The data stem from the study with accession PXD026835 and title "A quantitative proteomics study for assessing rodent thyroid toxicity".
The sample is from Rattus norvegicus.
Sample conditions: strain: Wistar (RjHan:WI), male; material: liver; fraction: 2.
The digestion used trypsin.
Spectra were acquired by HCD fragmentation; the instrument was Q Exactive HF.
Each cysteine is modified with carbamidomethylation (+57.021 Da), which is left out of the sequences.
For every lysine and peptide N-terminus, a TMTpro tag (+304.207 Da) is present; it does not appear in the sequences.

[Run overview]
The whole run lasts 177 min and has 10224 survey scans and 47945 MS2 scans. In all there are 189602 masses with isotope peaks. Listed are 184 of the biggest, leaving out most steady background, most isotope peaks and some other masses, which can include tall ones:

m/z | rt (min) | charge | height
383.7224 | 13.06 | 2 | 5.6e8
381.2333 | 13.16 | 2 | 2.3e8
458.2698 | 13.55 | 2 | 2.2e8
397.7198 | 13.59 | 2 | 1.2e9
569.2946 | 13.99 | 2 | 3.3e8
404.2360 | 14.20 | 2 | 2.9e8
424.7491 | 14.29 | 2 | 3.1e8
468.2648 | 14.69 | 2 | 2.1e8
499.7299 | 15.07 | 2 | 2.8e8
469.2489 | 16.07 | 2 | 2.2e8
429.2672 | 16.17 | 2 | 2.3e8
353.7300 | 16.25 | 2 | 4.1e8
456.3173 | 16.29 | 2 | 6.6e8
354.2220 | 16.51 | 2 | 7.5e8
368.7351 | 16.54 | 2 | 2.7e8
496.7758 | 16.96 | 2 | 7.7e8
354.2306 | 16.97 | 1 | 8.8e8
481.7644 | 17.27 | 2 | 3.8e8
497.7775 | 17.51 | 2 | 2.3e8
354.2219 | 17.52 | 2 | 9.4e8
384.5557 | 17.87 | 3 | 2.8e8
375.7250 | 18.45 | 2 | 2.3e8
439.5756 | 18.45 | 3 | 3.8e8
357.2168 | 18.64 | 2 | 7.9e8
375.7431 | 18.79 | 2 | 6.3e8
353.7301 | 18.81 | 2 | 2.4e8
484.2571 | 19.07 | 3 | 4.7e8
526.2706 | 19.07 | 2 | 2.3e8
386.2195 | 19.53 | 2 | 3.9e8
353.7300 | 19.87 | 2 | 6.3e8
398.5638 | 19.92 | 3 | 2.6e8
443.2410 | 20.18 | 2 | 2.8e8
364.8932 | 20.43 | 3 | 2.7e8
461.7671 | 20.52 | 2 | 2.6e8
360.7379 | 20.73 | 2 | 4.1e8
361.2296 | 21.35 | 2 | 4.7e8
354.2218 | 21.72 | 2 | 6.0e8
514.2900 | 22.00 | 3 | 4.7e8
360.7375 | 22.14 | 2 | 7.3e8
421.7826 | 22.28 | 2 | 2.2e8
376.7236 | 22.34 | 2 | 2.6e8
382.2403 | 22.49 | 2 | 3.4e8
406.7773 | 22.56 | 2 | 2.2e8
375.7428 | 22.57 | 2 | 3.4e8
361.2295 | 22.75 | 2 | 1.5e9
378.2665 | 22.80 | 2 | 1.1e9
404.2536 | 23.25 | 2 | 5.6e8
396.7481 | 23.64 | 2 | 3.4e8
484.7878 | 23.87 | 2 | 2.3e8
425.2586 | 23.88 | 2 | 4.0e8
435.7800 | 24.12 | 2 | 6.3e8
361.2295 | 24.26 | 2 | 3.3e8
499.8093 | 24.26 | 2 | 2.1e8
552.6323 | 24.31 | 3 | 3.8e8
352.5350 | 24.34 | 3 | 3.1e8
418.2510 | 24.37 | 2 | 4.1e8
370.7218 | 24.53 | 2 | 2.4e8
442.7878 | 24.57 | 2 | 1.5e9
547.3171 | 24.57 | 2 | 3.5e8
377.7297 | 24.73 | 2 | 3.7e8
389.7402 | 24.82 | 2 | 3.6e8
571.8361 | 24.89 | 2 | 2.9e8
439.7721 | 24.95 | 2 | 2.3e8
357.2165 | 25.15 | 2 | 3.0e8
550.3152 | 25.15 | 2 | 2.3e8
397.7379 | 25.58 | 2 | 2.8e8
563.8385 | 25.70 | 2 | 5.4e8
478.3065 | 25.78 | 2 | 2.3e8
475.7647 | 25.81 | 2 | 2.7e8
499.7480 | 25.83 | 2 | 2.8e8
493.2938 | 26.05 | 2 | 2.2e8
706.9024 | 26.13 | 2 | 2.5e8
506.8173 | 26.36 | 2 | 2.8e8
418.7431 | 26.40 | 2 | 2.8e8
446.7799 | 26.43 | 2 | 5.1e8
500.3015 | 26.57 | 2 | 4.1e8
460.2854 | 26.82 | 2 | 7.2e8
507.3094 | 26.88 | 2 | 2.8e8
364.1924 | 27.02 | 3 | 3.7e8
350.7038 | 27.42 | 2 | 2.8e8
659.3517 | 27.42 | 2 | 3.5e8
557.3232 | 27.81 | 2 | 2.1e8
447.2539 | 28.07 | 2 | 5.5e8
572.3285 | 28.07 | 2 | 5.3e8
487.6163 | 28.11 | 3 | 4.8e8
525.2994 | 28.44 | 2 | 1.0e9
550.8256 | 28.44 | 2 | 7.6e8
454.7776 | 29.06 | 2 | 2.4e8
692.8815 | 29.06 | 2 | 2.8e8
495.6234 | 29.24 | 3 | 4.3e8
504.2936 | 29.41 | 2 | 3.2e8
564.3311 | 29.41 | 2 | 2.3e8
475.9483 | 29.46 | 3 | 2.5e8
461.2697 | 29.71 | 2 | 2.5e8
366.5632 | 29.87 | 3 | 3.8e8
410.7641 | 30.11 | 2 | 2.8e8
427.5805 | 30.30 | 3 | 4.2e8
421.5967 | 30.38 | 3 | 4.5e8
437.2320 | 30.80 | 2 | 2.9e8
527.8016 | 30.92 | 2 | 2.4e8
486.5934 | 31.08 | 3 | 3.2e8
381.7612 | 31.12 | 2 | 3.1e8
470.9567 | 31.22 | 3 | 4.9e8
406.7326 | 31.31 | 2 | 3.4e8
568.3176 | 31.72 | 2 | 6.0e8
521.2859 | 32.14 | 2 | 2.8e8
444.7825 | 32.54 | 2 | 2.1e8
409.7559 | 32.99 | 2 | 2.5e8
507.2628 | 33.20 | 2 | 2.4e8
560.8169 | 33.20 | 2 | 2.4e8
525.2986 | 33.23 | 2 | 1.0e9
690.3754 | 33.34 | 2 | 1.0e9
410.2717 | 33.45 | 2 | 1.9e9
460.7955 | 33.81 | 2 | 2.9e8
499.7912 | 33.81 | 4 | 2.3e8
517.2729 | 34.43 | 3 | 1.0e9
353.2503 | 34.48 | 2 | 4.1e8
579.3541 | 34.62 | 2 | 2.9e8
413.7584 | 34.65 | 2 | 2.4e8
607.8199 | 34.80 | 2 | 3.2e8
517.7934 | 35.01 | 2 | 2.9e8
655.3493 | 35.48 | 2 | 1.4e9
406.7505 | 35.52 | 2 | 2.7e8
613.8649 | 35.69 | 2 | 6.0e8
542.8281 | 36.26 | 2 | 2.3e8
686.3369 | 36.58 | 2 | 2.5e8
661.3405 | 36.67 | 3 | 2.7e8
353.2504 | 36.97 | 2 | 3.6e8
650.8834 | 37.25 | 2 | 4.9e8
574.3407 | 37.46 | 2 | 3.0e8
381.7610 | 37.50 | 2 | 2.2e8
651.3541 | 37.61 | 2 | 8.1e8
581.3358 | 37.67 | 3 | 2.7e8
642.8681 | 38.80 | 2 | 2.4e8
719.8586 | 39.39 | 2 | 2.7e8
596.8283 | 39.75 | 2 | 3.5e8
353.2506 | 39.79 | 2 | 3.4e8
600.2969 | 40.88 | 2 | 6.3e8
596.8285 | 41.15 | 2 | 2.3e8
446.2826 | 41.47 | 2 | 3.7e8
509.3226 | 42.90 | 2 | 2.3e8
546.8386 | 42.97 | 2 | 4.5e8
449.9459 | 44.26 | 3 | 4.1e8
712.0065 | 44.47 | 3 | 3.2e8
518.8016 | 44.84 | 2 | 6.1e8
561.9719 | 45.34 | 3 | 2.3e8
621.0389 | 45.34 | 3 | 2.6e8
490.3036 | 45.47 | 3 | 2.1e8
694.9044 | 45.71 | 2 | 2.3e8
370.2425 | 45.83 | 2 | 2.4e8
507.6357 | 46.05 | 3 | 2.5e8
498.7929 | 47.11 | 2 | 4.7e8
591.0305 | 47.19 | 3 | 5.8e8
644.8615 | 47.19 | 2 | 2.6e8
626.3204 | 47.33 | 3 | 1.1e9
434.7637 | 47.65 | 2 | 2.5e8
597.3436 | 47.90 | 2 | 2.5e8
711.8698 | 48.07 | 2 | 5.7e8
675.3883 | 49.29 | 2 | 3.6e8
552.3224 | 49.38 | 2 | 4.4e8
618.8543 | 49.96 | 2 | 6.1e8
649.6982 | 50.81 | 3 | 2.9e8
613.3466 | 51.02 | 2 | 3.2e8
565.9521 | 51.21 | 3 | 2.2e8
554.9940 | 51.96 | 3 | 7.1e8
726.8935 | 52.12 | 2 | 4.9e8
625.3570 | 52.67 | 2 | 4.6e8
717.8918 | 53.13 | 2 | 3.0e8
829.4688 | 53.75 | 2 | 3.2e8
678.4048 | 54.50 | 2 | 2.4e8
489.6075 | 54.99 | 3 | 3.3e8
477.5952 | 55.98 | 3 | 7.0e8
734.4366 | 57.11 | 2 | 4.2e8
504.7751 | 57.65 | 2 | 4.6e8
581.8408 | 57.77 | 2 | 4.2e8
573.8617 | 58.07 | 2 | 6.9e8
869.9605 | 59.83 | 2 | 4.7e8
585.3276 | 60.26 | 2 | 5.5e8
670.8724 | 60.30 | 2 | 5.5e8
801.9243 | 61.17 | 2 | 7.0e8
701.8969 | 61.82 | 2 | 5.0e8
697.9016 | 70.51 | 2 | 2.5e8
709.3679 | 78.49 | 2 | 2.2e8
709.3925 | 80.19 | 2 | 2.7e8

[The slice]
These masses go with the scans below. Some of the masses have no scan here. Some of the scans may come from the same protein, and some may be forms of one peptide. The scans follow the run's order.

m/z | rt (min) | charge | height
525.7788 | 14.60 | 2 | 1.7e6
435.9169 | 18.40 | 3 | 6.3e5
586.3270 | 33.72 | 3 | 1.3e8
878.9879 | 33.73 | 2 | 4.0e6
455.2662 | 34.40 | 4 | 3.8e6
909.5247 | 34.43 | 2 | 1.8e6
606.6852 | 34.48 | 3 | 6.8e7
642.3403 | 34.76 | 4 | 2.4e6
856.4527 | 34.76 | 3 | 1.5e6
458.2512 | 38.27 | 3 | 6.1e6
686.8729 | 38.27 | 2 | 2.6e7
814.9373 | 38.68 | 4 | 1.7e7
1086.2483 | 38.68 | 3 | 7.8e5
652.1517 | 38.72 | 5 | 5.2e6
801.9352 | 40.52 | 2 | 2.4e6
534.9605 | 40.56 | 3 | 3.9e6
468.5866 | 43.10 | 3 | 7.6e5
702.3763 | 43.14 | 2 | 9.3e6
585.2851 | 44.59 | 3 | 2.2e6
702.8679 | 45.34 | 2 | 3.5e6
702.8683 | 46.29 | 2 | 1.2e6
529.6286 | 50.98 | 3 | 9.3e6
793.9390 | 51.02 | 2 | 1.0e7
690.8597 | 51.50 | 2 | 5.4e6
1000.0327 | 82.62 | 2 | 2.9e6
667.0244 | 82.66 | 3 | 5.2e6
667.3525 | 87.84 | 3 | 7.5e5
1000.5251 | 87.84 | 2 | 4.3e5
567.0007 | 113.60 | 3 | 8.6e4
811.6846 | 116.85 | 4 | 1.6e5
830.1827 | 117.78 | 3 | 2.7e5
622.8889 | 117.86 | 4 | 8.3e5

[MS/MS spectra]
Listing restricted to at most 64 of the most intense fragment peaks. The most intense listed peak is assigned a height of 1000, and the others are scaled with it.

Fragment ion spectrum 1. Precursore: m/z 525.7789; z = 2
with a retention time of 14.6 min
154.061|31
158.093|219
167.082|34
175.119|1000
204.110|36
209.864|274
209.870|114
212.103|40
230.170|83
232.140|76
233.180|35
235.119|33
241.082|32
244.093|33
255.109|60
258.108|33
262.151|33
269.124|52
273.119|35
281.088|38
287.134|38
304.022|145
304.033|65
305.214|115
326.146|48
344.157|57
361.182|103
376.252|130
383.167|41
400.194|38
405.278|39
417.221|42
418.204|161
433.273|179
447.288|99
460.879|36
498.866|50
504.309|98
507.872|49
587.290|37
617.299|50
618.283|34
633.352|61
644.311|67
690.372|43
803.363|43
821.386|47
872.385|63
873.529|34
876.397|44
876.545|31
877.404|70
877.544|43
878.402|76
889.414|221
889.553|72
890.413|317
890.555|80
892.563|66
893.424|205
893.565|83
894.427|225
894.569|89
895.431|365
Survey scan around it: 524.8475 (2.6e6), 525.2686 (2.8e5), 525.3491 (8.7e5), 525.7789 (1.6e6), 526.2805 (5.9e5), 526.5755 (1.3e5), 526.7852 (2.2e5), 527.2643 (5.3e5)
Putative peptide: QAEGGER
Chance of being right: 95%
Competing matches: nothing close
Annotation: 158.093 is y1-NH3+, 175.119 is y1+, 244.093 is internal EGG, 258.108 is internal AEG, 287.134 is y2-NH3+, 305.214 is cleaved tag, 344.157 is y3-NH3+, 361.182 is y3+, 400.194 is y4-H2O+, 405.278 is a1+, 418.204 is y4+, 433.273 is b1+, 504.309 is b2+, 618.283 is y6+, 633.352 is b3+, 690.372 is b4+

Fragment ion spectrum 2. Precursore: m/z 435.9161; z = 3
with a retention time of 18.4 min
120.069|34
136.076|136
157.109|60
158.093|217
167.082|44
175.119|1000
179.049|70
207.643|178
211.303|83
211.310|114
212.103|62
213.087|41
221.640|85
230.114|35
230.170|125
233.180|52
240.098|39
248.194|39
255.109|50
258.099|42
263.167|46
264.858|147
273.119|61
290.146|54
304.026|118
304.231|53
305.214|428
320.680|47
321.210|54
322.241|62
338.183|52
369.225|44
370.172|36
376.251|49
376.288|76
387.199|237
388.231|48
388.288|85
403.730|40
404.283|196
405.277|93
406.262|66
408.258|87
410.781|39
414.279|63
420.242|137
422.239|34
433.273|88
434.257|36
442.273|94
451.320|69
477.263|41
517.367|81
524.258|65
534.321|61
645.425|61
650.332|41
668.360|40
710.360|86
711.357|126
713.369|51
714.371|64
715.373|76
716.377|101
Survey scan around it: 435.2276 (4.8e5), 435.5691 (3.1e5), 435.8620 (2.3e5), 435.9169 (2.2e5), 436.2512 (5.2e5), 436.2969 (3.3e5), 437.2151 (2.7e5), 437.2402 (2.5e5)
Putative peptide: VIQHHPDR
Chance of being right: 99%
Competing matches: nothing close
Annotation: 157.109 is y1-H2O+, 158.093 is y1-NH3+, 175.119 is y1+, 273.119 is y2-NH3+, 290.146 is y2+, 305.214 is cleaved tag, 370.172 is y3-NH3+, 376.288 is a1+, 387.199 is y3+, 404.283 is b1+, 517.367 is b2+, 524.258 is y4+, 645.425 is b3+

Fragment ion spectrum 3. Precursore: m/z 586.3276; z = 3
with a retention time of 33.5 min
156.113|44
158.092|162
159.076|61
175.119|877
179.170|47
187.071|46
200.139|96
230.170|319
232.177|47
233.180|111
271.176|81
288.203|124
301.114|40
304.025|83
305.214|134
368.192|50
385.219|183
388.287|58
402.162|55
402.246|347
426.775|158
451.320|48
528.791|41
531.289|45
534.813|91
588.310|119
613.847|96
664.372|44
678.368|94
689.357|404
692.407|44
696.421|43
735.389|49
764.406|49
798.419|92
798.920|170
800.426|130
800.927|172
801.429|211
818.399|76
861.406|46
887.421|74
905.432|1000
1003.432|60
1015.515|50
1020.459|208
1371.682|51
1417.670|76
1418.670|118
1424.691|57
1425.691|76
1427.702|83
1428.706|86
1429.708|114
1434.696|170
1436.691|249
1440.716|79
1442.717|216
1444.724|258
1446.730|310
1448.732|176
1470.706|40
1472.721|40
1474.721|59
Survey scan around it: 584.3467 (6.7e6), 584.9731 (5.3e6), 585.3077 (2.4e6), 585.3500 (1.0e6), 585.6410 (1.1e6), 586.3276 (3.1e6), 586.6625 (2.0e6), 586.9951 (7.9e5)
Putative peptide: KDSETGENIR
Chance of being right: 99%
Competing matches: nothing close
Annotation: 158.092 is y1-NH3+, 159.076 is internal TG, 175.119 is y1+, 187.071 is internal GE, 271.176 is y2-NH3+, 288.203 is y2+, 301.114 is internal GEN, 305.214 is cleaved tag, 385.219 is y3-NH3+, 402.162 is internal TGEN, 402.246 is y3+, 426.775 is b2++, 531.289 is y4+, 534.813 is b4++, 588.310 is y5+, 613.847 is b6++, 678.368 is b7++, 689.357 is y6+, 735.389 is b8++, 818.399 is y7+, 887.421 is y8-H2O+, 905.432 is y8+, 1003.432 is y9-NH3+, 1020.459 is y9+

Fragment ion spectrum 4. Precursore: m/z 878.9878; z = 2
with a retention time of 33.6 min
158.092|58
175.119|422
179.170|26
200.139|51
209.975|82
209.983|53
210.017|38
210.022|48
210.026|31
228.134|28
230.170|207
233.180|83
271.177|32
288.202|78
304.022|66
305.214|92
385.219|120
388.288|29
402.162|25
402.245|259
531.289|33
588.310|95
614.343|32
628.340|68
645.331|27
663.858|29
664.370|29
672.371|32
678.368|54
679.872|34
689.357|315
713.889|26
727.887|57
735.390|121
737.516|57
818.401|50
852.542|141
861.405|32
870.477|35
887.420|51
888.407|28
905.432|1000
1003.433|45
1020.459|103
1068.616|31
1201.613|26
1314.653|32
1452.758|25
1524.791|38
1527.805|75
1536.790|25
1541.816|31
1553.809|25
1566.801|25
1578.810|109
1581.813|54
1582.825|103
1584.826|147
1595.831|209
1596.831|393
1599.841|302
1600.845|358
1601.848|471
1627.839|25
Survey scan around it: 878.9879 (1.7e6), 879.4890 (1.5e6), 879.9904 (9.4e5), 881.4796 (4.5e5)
The same neutral mass as scan 3, in a different charge state and at about the same time. Recurring here: scan 3's y2+, y3+, y4+, y5+, y6+, y7+, y8+ and y9+.
Putative peptide: KDSETGENIR
Chance of being right: 99%
Competing matches: nothing close
Annotation: 158.092 is y1-NH3+, 175.119 is y1+, 200.139 is internal NI-CO, 228.134 is internal NI, 271.177 is y2-NH3+, 288.202 is y2+, 305.214 is cleaved tag, 385.219 is y3-NH3+, 402.162 is internal TGEN, 402.245 is y3+, 531.289 is y4+, 588.310 is y5+, 678.368 is b7++, 689.357 is y6+, 735.390 is b8++, 737.516 is b1+, 818.401 is y7+, 852.542 is b2+, 870.477 is precursor-NH3++, 887.420 is y8-H2O+, 888.407 is y8-NH3+, 905.432 is y8+, 1003.433 is y9-NH3+, 1020.459 is y9+, 1068.616 is b4+, 1452.758 is b8-NH3+

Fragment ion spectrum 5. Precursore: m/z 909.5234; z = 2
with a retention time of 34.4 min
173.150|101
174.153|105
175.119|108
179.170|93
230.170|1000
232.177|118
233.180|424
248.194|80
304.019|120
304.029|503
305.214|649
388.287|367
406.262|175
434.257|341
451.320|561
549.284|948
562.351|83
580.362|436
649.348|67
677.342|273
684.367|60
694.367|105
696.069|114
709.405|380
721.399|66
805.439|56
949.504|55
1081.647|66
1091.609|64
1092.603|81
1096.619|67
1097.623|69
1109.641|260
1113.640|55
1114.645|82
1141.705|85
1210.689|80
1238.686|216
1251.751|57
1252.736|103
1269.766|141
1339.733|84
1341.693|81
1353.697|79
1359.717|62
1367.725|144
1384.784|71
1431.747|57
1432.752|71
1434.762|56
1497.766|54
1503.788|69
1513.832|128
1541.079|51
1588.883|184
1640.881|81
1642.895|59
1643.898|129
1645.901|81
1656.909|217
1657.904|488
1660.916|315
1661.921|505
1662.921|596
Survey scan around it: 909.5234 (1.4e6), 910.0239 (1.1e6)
Putative peptide: EDQKEEK
Chance of being right: 99%
Competing matches: nothing close
Annotation: 305.214 is cleaved tag, 406.262 is a1+, 434.257 is b1+, 451.320 is y1+, 549.284 is b2+, 562.351 is y2-H2O+, 580.362 is y2+, 649.348 is a3+, 677.342 is b3+, 684.367 is b6++, 709.405 is y3+, 805.439 is internal DQKE, 1081.647 is a4+, 1109.641 is b4+, 1141.705 is y4+, 1210.689 is a5+, 1238.686 is b5+, 1251.751 is y5-H2O+, 1252.736 is y5-NH3+, 1269.766 is y5+, 1339.733 is a6+, 1367.725 is b6+, 1384.784 is y6+

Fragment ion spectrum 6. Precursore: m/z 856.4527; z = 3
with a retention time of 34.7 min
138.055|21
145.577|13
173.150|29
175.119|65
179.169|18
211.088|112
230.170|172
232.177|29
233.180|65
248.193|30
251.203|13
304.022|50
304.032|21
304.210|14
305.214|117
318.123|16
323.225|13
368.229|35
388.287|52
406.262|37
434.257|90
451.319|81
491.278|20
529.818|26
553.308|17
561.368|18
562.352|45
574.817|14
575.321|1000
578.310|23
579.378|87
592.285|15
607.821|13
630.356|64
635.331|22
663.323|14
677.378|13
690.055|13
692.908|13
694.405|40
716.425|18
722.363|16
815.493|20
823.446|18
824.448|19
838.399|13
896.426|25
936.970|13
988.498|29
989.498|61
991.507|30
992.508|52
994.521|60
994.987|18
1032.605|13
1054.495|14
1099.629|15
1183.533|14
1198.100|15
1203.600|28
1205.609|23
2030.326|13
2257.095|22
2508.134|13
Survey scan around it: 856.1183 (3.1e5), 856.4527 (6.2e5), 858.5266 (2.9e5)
Putative peptide: EGSGSSSTGEQKEDQK selected as M+1
Chance of being right: 99%
Competing matches: nothing close
Annotation: 305.214 is cleaved tag, 406.262 is a1+, 434.257 is b1+, 451.319 is y1+, 491.278 is b2+, 561.368 is y2-H2O+, 562.352 is y2-NH3+, 578.310 is b3+, 579.378 is y2+, 635.331 is b4+, 677.378 is y3-NH3+, 694.405 is y3+, 722.363 is b5+, 823.446 is y4+, 824.448 is y4+ isotope, 896.426 is b7+, 936.970 is b13++, 1054.495 is b9+, 1183.533 is b10+

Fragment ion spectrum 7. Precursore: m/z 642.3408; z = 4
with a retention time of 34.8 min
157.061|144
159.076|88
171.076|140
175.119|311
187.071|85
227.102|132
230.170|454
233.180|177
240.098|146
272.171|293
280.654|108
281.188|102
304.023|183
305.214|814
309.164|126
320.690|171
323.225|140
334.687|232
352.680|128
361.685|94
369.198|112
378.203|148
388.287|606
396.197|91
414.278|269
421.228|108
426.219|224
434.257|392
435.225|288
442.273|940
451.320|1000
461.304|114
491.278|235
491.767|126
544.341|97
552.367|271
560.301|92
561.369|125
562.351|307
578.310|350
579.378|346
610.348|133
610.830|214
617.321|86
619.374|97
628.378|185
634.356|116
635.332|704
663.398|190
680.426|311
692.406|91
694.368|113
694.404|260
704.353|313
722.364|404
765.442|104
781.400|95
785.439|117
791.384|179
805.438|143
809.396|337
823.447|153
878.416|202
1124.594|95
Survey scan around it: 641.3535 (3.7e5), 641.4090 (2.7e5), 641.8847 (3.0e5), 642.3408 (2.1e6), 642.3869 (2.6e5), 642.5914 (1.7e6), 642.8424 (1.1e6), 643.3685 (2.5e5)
Putative peptide: EGSGSSSTGEQKEDQK
Chance of being right: 99%
Competing matches: nothing close
Annotation: 159.076 is internal TG, 187.071 is internal GE, 305.214 is cleaved tag, 434.257 is b1+, 451.320 is y1+, 491.278 is b2+, 560.301 is b3-H2O+, 561.369 is y2-H2O+, 562.351 is y2-NH3+, 578.310 is b3+, 579.378 is y2+, 617.321 is b4-H2O+, 619.374 is y5-H2O++, 628.378 is y5++, 635.332 is b4+, 692.406 is y6++, 694.368 is a5+, 694.404 is y3+, 704.353 is b5-H2O+, 722.364 is b5+, 781.400 is a6+, 785.439 is y8++, 791.384 is b6-H2O+, 805.438 is y4-H2O+, 809.396 is b6+, 823.447 is y4+, 878.416 is b7-H2O+

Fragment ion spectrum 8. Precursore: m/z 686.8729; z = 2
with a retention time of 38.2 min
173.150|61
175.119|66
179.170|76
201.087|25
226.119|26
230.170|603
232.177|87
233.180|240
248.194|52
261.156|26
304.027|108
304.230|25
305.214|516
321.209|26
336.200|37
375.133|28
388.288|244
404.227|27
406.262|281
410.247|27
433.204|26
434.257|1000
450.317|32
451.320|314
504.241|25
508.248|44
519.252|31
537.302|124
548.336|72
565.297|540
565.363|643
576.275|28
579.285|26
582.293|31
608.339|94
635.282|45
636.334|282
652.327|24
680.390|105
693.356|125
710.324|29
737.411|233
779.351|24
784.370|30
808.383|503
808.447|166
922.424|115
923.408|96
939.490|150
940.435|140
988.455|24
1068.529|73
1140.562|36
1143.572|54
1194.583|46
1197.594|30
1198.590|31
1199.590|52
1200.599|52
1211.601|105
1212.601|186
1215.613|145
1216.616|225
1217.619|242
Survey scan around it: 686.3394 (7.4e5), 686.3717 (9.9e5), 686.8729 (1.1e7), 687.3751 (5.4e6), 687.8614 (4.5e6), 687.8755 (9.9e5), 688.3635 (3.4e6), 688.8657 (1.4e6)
Putative peptide: EMAGDNK
Chance of being right: 99%
Competing matches: nothing close
Annotation: 305.214 is cleaved tag, 375.133 is internal MAGD, 406.262 is a1+, 434.257 is b1+, 451.320 is y1+, 537.302 is a2+, 548.336 is y2-NH3+, 565.297 is b2+, 565.363 is y2+, 608.339 is a3+, 636.334 is b3+, 680.390 is y3+, 693.356 is b4+, 737.411 is y4+, 808.383 is b5+, 808.447 is y5+, 922.424 is b6+, 939.490 is y6+

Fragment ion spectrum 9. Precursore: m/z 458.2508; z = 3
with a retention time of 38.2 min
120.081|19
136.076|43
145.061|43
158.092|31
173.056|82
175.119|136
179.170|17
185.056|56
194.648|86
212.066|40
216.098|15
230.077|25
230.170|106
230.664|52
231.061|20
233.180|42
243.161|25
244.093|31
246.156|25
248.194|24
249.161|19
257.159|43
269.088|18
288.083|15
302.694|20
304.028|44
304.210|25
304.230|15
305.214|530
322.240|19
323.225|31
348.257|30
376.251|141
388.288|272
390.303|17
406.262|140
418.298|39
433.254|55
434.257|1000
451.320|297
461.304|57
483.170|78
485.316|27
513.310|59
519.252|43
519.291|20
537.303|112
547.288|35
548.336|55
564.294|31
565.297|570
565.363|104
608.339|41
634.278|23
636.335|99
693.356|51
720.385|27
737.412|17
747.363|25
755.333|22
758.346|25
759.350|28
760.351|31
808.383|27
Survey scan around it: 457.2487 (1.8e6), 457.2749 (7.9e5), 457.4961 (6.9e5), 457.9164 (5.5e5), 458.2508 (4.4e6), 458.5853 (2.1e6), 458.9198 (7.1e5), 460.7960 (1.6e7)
Same neutral mass as scan 8, in a different charge state and at about the same time. Shared peaks include that scan's b1+, b2+, b3+, b4+, b5+, y1+, y2+ and y4+.
Putative peptide: EMAGDNK
Chance of being right: 99%
Competing matches: nothing close
Annotation: 145.061 is internal GD-CO, 173.056 is internal GD, 230.077 is internal DN, 244.093 is internal AGD, 305.214 is cleaved tag, 406.262 is a1+, 434.257 is b1+, 451.320 is y1+, 537.303 is a2+, 547.288 is b2-H2O+, 548.336 is y2-NH3+, 565.297 is b2+, 565.363 is y2+, 608.339 is a3+, 636.335 is b3+, 693.356 is b4+, 720.385 is y4-NH3+, 737.412 is y4+, 808.383 is b5+

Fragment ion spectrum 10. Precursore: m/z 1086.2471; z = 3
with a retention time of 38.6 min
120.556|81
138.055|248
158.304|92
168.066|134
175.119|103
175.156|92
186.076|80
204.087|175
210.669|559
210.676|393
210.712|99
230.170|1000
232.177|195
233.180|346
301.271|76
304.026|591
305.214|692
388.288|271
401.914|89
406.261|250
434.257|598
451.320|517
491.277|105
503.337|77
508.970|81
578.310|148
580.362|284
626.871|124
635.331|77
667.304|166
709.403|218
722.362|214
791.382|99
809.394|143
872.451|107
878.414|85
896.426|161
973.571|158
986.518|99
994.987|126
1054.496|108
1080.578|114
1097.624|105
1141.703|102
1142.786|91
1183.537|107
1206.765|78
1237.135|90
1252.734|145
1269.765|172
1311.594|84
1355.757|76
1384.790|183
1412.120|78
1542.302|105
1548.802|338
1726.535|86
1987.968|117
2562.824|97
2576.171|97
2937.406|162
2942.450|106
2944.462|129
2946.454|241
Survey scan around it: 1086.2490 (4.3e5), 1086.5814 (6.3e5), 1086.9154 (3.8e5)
Compared with scan 7, this peptide measures about 690.39 Da heavier. Recurring here: that scan's b1+, b2+, b3+, b4+, b5+, b6+ and y1+. Shifted by that mass, divided by the ion's charge: scan 7's y2+ to 1269.765 (y5+ here), y3+ to 1384.790 (y6+ here), y5++ to 973.571 (y8++ here).
Putative peptide: EGSGSSSTGEQKEDQKEEK
Chance of being right: 99%
Competing matches: nothing close
Annotation: 305.214 is cleaved tag, 406.261 is a1+, 434.257 is b1+, 451.320 is y1+, 491.277 is b2+, 578.310 is b3+, 580.362 is y2+, 626.871 is y5-NH3++, 635.331 is b4+, 709.403 is y3+, 722.362 is b5+, 791.382 is b6-H2O+, 809.394 is b6+, 872.451 is b12++, 878.414 is b7-H2O+, 896.426 is b7+, 973.571 is y8++, 1054.496 is b9+, 1080.578 is precursor-NH3+++, 1141.703 is y4+, 1183.537 is b10+, 1252.734 is y5-NH3+, 1269.765 is y5+, 1311.594 is b11+, 1384.790 is y6+, 1987.968 is b14+

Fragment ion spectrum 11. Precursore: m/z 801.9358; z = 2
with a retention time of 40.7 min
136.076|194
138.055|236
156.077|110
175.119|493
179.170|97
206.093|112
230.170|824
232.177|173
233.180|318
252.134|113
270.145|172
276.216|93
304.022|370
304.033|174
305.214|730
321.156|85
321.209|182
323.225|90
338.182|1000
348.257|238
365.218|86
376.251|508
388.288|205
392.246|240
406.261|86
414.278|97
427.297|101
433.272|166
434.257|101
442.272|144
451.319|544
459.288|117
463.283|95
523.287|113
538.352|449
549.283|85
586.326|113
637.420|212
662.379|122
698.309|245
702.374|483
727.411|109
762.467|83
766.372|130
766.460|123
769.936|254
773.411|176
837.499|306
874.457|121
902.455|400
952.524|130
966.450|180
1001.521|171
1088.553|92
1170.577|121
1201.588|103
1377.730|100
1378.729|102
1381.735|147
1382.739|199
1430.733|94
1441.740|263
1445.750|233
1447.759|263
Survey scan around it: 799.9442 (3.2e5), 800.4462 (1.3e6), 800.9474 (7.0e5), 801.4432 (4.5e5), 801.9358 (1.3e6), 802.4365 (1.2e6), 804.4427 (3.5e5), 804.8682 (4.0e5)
Putative peptide: AM[Oxidation]QDAEVSK
Chance of being right: 99%
Competing matches: nothing close
Annotation: 305.214 is cleaved tag, 348.257 is a1+, 376.251 is b1+, 451.319 is y1+, 459.288 is b2-CH4SO+, 523.287 is b2+, 538.352 is y2+, 637.420 is y3+, 702.374 is b4-CH4SO+, 766.372 is b4+, 766.460 is y4+, 769.936 is precursor-CH4SO++, 773.411 is b5-CH4SO+, 837.499 is y5+, 902.455 is b6-CH4SO+, 952.524 is y6+, 966.450 is b6+, 1001.521 is b7-CH4SO+, 1088.553 is b8-CH4SO+

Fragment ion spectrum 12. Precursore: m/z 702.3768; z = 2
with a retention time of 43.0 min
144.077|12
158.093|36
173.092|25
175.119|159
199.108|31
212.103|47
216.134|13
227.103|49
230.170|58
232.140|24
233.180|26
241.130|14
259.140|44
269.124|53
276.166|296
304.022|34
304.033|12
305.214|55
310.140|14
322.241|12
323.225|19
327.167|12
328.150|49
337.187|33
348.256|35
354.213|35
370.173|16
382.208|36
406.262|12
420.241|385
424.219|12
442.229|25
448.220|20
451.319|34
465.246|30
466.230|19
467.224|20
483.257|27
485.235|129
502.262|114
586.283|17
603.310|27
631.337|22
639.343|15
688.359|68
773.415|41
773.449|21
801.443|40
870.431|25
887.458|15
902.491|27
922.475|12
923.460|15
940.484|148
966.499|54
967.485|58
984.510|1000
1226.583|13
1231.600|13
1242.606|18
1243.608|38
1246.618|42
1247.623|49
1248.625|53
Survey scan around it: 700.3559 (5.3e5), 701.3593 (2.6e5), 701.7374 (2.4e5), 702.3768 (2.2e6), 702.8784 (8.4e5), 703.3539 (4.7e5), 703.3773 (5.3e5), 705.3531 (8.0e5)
Putative peptide: DPNGLTPETR
Chance of being right: 99%
Competing matches: nothing close
Annotation: 158.093 is y1-NH3+, 175.119 is y1+, 199.108 is internal TP, 212.103 is internal PN, 227.103 is internal PE, 259.140 is y2-NH3+, 269.124 is internal PNG, 276.166 is y2+, 305.214 is cleaved tag, 310.140 is internal TPE-H2O, 328.150 is internal TPE, 382.208 is internal PNGL, 420.241 is b1+, 483.257 is internal PNGLT, 485.235 is y4-NH3+, 502.262 is y4+, 586.283 is y5-NH3+, 603.310 is y5+, 631.337 is b3+, 688.359 is b4+, 773.415 is y7+, 773.449 is a5+, 801.443 is b5+, 870.431 is y8-NH3+, 887.458 is y8+, 902.491 is b6+, 966.499 is y9-H2O+, 967.485 is y9-NH3+, 984.510 is y9+

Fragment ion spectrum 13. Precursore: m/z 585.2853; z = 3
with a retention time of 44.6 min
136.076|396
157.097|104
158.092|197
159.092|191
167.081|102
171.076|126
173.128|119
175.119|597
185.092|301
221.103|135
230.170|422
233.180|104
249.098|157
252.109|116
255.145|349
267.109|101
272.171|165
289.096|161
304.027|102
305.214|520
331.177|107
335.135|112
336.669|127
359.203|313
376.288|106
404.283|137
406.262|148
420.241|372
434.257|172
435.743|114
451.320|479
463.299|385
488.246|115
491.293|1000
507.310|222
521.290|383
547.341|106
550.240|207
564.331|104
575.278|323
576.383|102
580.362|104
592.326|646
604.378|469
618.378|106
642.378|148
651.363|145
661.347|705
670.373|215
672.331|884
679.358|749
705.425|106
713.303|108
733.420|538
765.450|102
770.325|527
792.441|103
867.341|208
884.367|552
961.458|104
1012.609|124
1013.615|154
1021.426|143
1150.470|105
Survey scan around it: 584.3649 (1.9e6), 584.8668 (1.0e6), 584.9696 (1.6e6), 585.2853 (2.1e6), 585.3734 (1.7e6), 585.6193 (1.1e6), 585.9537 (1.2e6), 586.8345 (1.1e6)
Putative peptide: WIEHNGYCQSR
Chance of being right: 99%
Competing matches: nothing close
Annotation: 136.076 is imm(Y), 158.092 is y1-NH3+, 159.092 is imm(W), 175.119 is y1+, 267.109 is y4-NH3++, 305.214 is cleaved tag, 335.135 is internal NGY, 435.743 is b4++, 463.299 is a1+, 491.293 is b1+, 550.240 is y4+, 576.383 is a2+, 604.378 is b2+, 705.425 is a3+, 713.303 is y5+, 733.420 is b3+, 770.325 is y6+, 867.341 is y7-NH3+, 884.367 is y7+, 1021.426 is y8+, 1150.470 is y9+

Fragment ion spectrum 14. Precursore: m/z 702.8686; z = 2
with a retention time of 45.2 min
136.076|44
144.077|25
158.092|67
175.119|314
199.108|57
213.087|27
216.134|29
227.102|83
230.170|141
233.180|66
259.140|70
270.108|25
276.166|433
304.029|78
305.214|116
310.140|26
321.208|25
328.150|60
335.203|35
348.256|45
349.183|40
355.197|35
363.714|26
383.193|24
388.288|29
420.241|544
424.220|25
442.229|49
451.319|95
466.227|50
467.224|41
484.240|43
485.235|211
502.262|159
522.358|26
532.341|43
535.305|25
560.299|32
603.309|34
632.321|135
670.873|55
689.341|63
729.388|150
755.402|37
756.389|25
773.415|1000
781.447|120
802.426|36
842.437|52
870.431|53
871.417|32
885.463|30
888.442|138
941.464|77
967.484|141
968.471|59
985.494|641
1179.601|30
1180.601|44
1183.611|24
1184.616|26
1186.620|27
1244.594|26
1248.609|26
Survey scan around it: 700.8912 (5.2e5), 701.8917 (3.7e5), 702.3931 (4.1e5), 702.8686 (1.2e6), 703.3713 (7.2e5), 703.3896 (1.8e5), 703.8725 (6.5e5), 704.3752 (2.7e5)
Compared with scan 12, this peptide measures about 0.98 Da heavier. Recurring here: that scan's b1+, y1+, y2+, y4+, y5+ and y7+. Shifted by that mass: scan 12's b3+ to 632.321, b4+ to 689.341, b5+ to 802.426, y8+ to 888.442, y9+ to 985.494.
Putative peptide: DPN[Deamidated]GLTPETR
Chance of being right: 99%
Competing matches: nothing close
Annotation: 158.092 is y1-NH3+, 175.119 is y1+, 199.108 is internal TP, 213.087 is internal PN[Deamidated], 227.102 is internal PE, 259.140 is y2-NH3+, 270.108 is internal PN[Deamidated]G, 276.166 is y2+, 305.214 is cleaved tag, 310.140 is internal TPE-H2O, 328.150 is internal TPE, 383.193 is internal PN[Deamidated]GL, 420.241 is b1+, 484.240 is internal PN[Deamidated]GLT, 485.235 is y4-NH3+, 502.262 is y4+, 603.309 is y5+, 632.321 is b3+, 689.341 is b4+, 755.402 is y7-H2O+, 756.389 is y7-NH3+, 773.415 is y7+, 802.426 is b5+, 870.431 is y8-H2O+, 871.417 is y8-NH3+, 885.463 is b6-H2O+, 888.442 is y8+, 967.484 is y9-H2O+, 968.471 is y9-NH3+, 985.494 is y9+

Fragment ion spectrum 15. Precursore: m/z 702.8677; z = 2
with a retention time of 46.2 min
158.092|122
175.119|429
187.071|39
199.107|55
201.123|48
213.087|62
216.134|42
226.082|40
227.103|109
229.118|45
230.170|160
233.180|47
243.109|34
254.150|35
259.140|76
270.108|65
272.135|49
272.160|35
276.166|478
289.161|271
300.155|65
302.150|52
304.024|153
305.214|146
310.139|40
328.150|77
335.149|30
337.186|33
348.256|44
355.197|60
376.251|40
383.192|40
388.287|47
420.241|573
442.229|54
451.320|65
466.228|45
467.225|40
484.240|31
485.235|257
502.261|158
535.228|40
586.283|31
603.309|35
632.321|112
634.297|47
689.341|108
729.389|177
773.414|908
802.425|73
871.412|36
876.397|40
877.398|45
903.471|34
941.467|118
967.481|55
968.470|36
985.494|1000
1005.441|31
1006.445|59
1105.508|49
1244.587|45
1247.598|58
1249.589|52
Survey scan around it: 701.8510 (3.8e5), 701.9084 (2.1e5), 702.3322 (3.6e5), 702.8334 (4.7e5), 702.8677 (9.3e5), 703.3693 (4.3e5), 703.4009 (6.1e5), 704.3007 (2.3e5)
Same precursor as scan 14. The peaks in common include that scan's b4+, b5+, y1+, y2+, y4+, y5+, y7+ and y9+.
Putative peptide: DPN[Deamidated]GLTPETR
Chance of being right: 99%
Competing matches: nothing close
Annotation: 158.092 is y1-NH3+, 175.119 is y1+, 199.107 is internal TP, 213.087 is internal PN[Deamidated], 227.103 is internal PE, 254.150 is internal GLT-H2O, 259.140 is y2-NH3+, 270.108 is internal PN[Deamidated]G, 272.160 is internal GLT, 276.166 is y2+, 305.214 is cleaved tag, 310.139 is internal TPE-H2O, 328.150 is internal TPE, 383.192 is internal PN[Deamidated]GL, 420.241 is b1+, 484.240 is y9-H2O++, 485.235 is y4-NH3+, 502.261 is y4+, 586.283 is y5-NH3+, 603.309 is y5+, 632.321 is b3+, 689.341 is b4+, 773.414 is y7+, 802.425 is b5+, 871.412 is y8-NH3+, 903.471 is b6+, 967.481 is y9-H2O+, 968.470 is y9-NH3+, 985.494 is y9+

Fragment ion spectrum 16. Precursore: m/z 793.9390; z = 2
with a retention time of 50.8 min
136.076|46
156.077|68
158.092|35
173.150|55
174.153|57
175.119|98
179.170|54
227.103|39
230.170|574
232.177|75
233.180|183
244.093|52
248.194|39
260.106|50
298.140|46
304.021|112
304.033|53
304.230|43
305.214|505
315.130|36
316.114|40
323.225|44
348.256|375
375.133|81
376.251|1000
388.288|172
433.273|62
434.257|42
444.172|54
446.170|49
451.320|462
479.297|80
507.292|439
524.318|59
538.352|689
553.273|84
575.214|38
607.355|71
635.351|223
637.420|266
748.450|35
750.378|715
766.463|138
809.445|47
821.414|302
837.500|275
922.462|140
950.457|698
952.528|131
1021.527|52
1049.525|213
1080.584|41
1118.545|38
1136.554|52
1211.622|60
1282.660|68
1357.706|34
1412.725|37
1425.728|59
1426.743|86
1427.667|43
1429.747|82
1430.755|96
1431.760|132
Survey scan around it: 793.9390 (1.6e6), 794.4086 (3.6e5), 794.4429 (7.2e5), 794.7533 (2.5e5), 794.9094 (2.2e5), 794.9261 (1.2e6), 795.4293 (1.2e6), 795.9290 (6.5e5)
Compared with scan 11, the neutral mass is about 15.99 Da lighter. The peaks in common include that scan's b1+, y1+, y2+, y3+, y4+, y5+ and y6+. Shifted by that mass: that scan's b2+ to 507.292, b4+ to 750.378, b6+ to 950.457.
Putative peptide: AMQDAEVSK
Chance of being right: 99%
Competing matches: nothing close
Annotation: 244.093 is internal QD, 260.106 is internal MQ, 305.214 is cleaved tag, 315.130 is internal QDA, 316.114 is internal DAE, 348.256 is a1+, 375.133 is internal MQD, 376.251 is b1+, 444.172 is internal QDAE, 446.170 is internal MQDA, 451.320 is y1+, 479.297 is a2+, 507.292 is b2+, 538.352 is y2+, 607.355 is a3+, 635.351 is b3+, 637.420 is y3+, 748.450 is y4-H2O+, 750.378 is b4+, 766.463 is y4+, 821.414 is b5+, 837.500 is y5+, 922.462 is a6+, 950.457 is b6+, 952.528 is y6+, 1021.527 is a7+, 1049.525 is b7+, 1080.584 is y7+, 1118.545 is b8-H2O+, 1136.554 is b8+, 1211.622 is y8+

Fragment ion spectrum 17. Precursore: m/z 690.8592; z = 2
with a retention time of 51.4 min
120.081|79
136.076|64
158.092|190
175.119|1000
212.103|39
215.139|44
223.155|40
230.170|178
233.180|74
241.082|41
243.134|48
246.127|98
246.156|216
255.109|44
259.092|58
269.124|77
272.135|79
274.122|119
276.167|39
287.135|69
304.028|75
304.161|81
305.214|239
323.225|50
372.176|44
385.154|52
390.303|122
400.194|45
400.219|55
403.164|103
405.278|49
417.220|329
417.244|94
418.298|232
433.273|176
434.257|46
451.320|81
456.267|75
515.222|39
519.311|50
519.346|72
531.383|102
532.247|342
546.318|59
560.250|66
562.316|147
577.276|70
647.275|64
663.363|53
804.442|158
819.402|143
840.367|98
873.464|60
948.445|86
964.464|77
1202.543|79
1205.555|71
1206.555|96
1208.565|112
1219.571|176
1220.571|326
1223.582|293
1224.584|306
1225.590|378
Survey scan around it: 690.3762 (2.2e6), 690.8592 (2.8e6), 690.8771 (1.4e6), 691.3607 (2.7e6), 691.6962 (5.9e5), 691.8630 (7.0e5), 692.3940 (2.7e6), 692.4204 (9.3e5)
Putative peptide: QEELCLER
Chance of being right: 99%
Competing matches: nothing close
Annotation: 158.092 is y1-NH3+, 175.119 is y1+, 287.135 is y2-NH3+, 304.161 is y2+, 305.214 is cleaved tag, 372.176 is internal EEL, 385.154 is internal ELC-H2O, 400.219 is y3-NH3+, 403.164 is internal ELC, 405.278 is a1+, 417.244 is y3+, 433.273 is b1+, 560.250 is y4-NH3+, 562.316 is b2+, 577.276 is y4+, 663.363 is a3+, 804.442 is b4+, 819.402 is y6+, 948.445 is y7+, 964.464 is b5+

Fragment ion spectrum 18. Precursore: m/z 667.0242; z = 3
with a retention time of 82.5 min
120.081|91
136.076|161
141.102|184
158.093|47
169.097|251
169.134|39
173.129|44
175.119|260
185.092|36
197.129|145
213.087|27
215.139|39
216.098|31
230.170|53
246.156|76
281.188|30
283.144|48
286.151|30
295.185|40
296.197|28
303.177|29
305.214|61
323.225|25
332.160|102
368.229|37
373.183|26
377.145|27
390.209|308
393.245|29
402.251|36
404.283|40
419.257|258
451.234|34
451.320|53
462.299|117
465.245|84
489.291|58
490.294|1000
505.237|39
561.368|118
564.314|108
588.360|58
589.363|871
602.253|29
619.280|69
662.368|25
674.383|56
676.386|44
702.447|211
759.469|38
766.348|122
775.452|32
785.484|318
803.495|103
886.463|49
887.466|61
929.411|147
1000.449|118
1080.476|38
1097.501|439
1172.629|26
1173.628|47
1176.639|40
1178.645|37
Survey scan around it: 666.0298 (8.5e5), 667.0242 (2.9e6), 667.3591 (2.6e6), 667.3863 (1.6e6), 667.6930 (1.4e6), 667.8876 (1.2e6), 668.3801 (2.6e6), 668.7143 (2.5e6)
Putative peptide: NAVITVPAYFNDSQR
Chance of being right: 99%
Competing matches: nothing close
Annotation: 120.081 is imm(F), 136.076 is imm(Y), 141.102 is internal PA-CO, 158.093 is y1-NH3+, 169.097 is internal PA, 169.134 is internal VP-CO, 175.119 is y1+, 197.129 is internal VP, 215.139 is internal IT, 216.098 is internal SQ, 286.151 is y2-NH3+, 303.177 is y2+, 305.214 is cleaved tag, 332.160 is internal PAY, 373.183 is y3-NH3+, 377.145 is internal FND, 390.209 is y3+, 419.257 is b1+, 462.299 is a2+, 490.294 is b2+, 505.237 is y4+, 561.368 is a3+, 589.363 is b3+, 602.253 is y5-NH3+, 619.280 is y5+, 702.447 is b4+, 766.348 is y6+, 785.484 is b5-H2O+, 803.495 is b5+, 929.411 is y7+, 1000.449 is y8+, 1080.476 is y9-NH3+, 1097.501 is y9+

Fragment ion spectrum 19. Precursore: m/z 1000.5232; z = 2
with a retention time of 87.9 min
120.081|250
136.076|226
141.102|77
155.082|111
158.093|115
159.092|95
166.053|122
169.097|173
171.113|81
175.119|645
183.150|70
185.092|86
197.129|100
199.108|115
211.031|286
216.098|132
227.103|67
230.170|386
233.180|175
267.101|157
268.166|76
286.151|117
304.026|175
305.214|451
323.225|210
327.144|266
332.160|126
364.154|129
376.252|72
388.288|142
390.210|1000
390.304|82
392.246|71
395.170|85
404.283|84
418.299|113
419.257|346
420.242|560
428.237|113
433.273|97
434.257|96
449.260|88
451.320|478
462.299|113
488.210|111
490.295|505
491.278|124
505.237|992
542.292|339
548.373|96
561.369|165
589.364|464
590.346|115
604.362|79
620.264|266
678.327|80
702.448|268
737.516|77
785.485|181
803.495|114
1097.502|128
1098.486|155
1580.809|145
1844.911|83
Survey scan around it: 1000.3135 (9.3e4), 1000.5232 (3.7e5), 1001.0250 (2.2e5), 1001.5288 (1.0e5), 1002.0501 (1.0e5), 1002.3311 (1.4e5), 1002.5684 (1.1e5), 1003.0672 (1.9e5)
Relative to scan 18, this peptide measures about 0.98 Da heavier. Recurring here: that scan's b1+, b2+, b3+, b4+, b5+, y1+, y3+ and y4+. Moved by the same mass: that scan's y5+ to 620.264, y9+ to 1098.486.
Putative peptide: NAVITVPAYFN[Deamidated]DSQR
Chance of being right: 99%
Competing matches: nothing close
Annotation: 120.081 is imm(F), 136.076 is imm(Y), 141.102 is internal PA-CO, 158.093 is y1-NH3+, 169.097 is internal PA, 171.113 is internal AV, 175.119 is y1+, 197.129 is internal VP, 216.098 is internal SQ, 268.166 is internal VPA, 286.151 is y2-NH3+, 305.214 is cleaved tag, 332.160 is internal PAY, 390.210 is y3+, 419.257 is b1+, 462.299 is a2+, 488.210 is y4-NH3+, 490.295 is b2+, 505.237 is y4+, 561.369 is a3+, 589.364 is b3+, 620.264 is y5+, 702.448 is b4+, 785.485 is b5-H2O+, 803.495 is b5+, 1098.486 is y9+

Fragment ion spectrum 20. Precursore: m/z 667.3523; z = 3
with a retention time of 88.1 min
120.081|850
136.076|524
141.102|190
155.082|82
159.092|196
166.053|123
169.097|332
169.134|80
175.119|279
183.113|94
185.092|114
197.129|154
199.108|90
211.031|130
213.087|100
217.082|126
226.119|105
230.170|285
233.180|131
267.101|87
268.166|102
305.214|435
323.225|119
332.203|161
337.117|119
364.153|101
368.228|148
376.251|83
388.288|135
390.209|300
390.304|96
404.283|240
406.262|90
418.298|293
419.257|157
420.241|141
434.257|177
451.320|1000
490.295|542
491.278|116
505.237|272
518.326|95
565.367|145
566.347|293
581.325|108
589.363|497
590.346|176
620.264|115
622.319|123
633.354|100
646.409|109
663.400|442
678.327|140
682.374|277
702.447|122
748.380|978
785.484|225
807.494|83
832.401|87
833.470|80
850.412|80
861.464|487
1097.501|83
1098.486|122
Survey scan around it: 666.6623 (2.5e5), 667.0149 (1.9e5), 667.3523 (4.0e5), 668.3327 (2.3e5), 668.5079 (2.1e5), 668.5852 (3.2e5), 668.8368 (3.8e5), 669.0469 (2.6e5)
Same neutral mass as scan 19, at another charge and at about the same time. Recurring here: that scan's b2+, b3+, b4+, y1+, y3+, y4+, y5+ and y9+.
Putative peptide: NAVITVPAYFN[Deamidated]DSQR
Chance of being right: 99%
Competing matches: nothing close
Annotation: 120.081 is imm(F), 136.076 is imm(Y), 175.119 is y1+, 268.166 is internal VPA, 305.214 is cleaved tag, 390.209 is y3+, 419.257 is b1+, 490.295 is b2+, 505.237 is y4+, 589.363 is b3+, 620.264 is y5+, 702.447 is b4+, 785.484 is b5-H2O+, 1098.486 is y9+

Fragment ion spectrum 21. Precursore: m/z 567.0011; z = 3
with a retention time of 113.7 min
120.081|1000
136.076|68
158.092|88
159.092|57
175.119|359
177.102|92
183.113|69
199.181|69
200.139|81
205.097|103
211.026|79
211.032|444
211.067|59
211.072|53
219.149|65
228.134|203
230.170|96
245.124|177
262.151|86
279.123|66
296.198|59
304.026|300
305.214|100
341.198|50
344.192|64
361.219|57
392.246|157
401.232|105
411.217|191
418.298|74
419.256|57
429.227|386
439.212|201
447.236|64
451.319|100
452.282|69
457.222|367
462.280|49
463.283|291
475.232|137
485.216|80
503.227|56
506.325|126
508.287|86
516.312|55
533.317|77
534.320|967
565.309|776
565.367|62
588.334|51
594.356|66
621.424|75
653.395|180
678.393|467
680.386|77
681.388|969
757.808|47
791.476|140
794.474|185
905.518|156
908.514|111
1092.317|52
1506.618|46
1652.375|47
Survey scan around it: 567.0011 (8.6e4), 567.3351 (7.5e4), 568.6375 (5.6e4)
Putative peptide: SAAFLNLIGFVSR
Chance of being right: 99%
Competing matches: nothing close
Annotation: 120.081 is imm(F), 158.092 is y1-NH3+, 175.119 is y1+, 177.102 is internal GF-CO, 200.139 is internal LN-CO, 205.097 is internal GF, 228.134 is internal LN, 245.124 is y2-NH3+, 262.151 is y2+, 305.214 is cleaved tag, 344.192 is y3-NH3+, 361.219 is y3+, 392.246 is b1+, 463.283 is b2+, 506.325 is a3+, 508.287 is y4+, 516.312 is b3-H2O+, 534.320 is b3+, 565.309 is y5+, 653.395 is a4+, 678.393 is y6+, 681.388 is b4+, 791.476 is y7+, 794.474 is b5+, 905.518 is y8+, 908.514 is b6+

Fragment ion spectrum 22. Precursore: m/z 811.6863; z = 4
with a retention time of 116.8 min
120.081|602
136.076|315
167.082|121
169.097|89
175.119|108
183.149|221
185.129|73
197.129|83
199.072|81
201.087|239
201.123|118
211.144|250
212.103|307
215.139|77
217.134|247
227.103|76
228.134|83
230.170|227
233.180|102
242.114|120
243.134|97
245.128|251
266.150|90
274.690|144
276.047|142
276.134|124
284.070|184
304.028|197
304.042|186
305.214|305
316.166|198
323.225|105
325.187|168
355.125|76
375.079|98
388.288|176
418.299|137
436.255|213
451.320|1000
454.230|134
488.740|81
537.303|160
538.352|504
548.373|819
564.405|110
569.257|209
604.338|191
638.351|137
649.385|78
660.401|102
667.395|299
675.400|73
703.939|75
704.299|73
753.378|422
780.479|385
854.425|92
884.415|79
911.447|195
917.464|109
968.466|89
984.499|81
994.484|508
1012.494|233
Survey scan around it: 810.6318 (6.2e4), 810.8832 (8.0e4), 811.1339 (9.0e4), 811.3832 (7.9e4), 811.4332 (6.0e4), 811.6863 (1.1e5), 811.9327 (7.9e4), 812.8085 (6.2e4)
Putative peptide: no confident match

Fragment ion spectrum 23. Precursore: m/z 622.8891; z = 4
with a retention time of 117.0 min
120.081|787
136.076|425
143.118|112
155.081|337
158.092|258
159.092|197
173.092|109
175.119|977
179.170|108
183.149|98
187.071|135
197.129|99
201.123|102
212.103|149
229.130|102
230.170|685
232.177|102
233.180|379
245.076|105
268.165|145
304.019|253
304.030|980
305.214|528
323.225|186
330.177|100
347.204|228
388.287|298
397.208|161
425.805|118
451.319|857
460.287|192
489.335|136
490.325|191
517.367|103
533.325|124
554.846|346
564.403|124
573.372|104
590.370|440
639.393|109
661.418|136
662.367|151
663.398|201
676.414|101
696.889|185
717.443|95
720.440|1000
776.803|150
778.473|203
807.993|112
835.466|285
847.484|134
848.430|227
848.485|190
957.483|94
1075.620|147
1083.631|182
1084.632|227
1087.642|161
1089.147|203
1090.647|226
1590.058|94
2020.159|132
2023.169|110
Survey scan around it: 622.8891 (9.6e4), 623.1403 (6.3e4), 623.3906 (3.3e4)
Putative peptide: KIEEIKDFLLTAR
Chance of being right: 99%
Competing matches: nothing close
Annotation: 120.081 is imm(F), 158.092 is y1-NH3+, 175.119 is y1+, 229.130 is y2-NH3+, 305.214 is cleaved tag, 330.177 is y3-NH3+, 347.204 is y3+, 425.805 is b2++, 460.287 is y4+, 490.325 is b3++, 554.846 is b4++, 573.372 is y5+, 590.370 is b7+++, 639.393 is b8+++, 661.418 is internal IKD, 720.440 is y6+, 835.466 is y7+

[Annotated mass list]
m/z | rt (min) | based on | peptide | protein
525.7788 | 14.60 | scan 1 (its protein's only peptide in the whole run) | QAEGGER | Exosc6 (rests on one peptide)
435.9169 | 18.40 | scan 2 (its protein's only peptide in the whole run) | VIQHHPDR | Thoc7 (rests on one peptide)
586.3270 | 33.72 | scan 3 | KDSETGENIR | Hspa9
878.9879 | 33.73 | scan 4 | KDSETGENIR | Hspa9
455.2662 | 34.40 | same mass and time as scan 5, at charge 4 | EDQKEEK | Hspa9 (or a close relative)
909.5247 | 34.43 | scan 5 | EDQKEEK | Hspa9 (or a close relative)
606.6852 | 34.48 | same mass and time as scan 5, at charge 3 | EDQKEEK | Hspa9 (or a close relative)
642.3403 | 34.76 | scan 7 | EGSGSSSTGEQKEDQK | Hspa9
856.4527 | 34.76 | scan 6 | EGSGSSSTGEQKEDQK selected as M+1 | Hspa9
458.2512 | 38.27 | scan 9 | EMAGDNK | Hspa9
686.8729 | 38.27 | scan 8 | EMAGDNK | Hspa9
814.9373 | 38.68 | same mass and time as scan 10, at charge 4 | EGSGSSSTGEQKEDQKEEK | Hspa9
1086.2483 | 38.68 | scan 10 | EGSGSSSTGEQKEDQKEEK | Hspa9
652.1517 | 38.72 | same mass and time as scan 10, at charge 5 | EGSGSSSTGEQKEDQKEEK | Hspa9
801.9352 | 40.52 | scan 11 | AM[Oxidation]QDAEVSK | Hspa9
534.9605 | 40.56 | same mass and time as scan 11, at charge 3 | AM[Oxidation]QDAEVSK | Hspa9
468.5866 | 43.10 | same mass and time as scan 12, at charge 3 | DPNGLTPETR | Rbp4
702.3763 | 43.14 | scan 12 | DPNGLTPETR | Rbp4
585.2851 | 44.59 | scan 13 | WIEHNGYCQSR | Rbp4
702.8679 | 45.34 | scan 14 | DPN[Deamidated]GLTPETR | Rbp4
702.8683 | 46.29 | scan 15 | DPN[Deamidated]GLTPETR | Rbp4
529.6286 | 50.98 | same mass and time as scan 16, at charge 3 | AMQDAEVSK | Hspa9
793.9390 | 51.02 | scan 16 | AMQDAEVSK | Hspa9
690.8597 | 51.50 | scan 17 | QEELCLER | Rbp4
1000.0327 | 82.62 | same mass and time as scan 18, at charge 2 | NAVITVPAYFNDSQR | Hspa9 (or a close relative)
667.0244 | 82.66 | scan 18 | NAVITVPAYFNDSQR | Hspa9 (or a close relative)
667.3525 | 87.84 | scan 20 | NAVITVPAYFN[Deamidated]DSQR | Hspa9 (or a close relative)
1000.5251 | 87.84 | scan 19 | NAVITVPAYFN[Deamidated]DSQR | Hspa9 (or a close relative)
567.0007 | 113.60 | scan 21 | SAAFLNLIGFVSR | Blvra
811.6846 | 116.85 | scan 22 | unknown | -
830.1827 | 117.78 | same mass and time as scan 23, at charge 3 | KIEEIKDFLLTAR | Rpl38
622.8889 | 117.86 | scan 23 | KIEEIKDFLLTAR | Rpl38

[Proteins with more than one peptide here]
- Scans 3, 4, 5, 6, 7, 8, 9, 10, 11, 16, 18, 19 and 20: 7 peptides of Stress-70 protein, mitochondrial (Hspa9, P48721). These scans cover residues 188-202, 369-377, 492-498, 625-634 and 660-678 of its 679 residues. 2 of the peptides could also come from a close relative.
- Scans 12, 13, 14, 15 and 17: 3 peptides of Retinol-binding protein 4 (Rbp4, P04916). These scans cover residues 158-167, 174-181 and 185-195 of its 201 residues.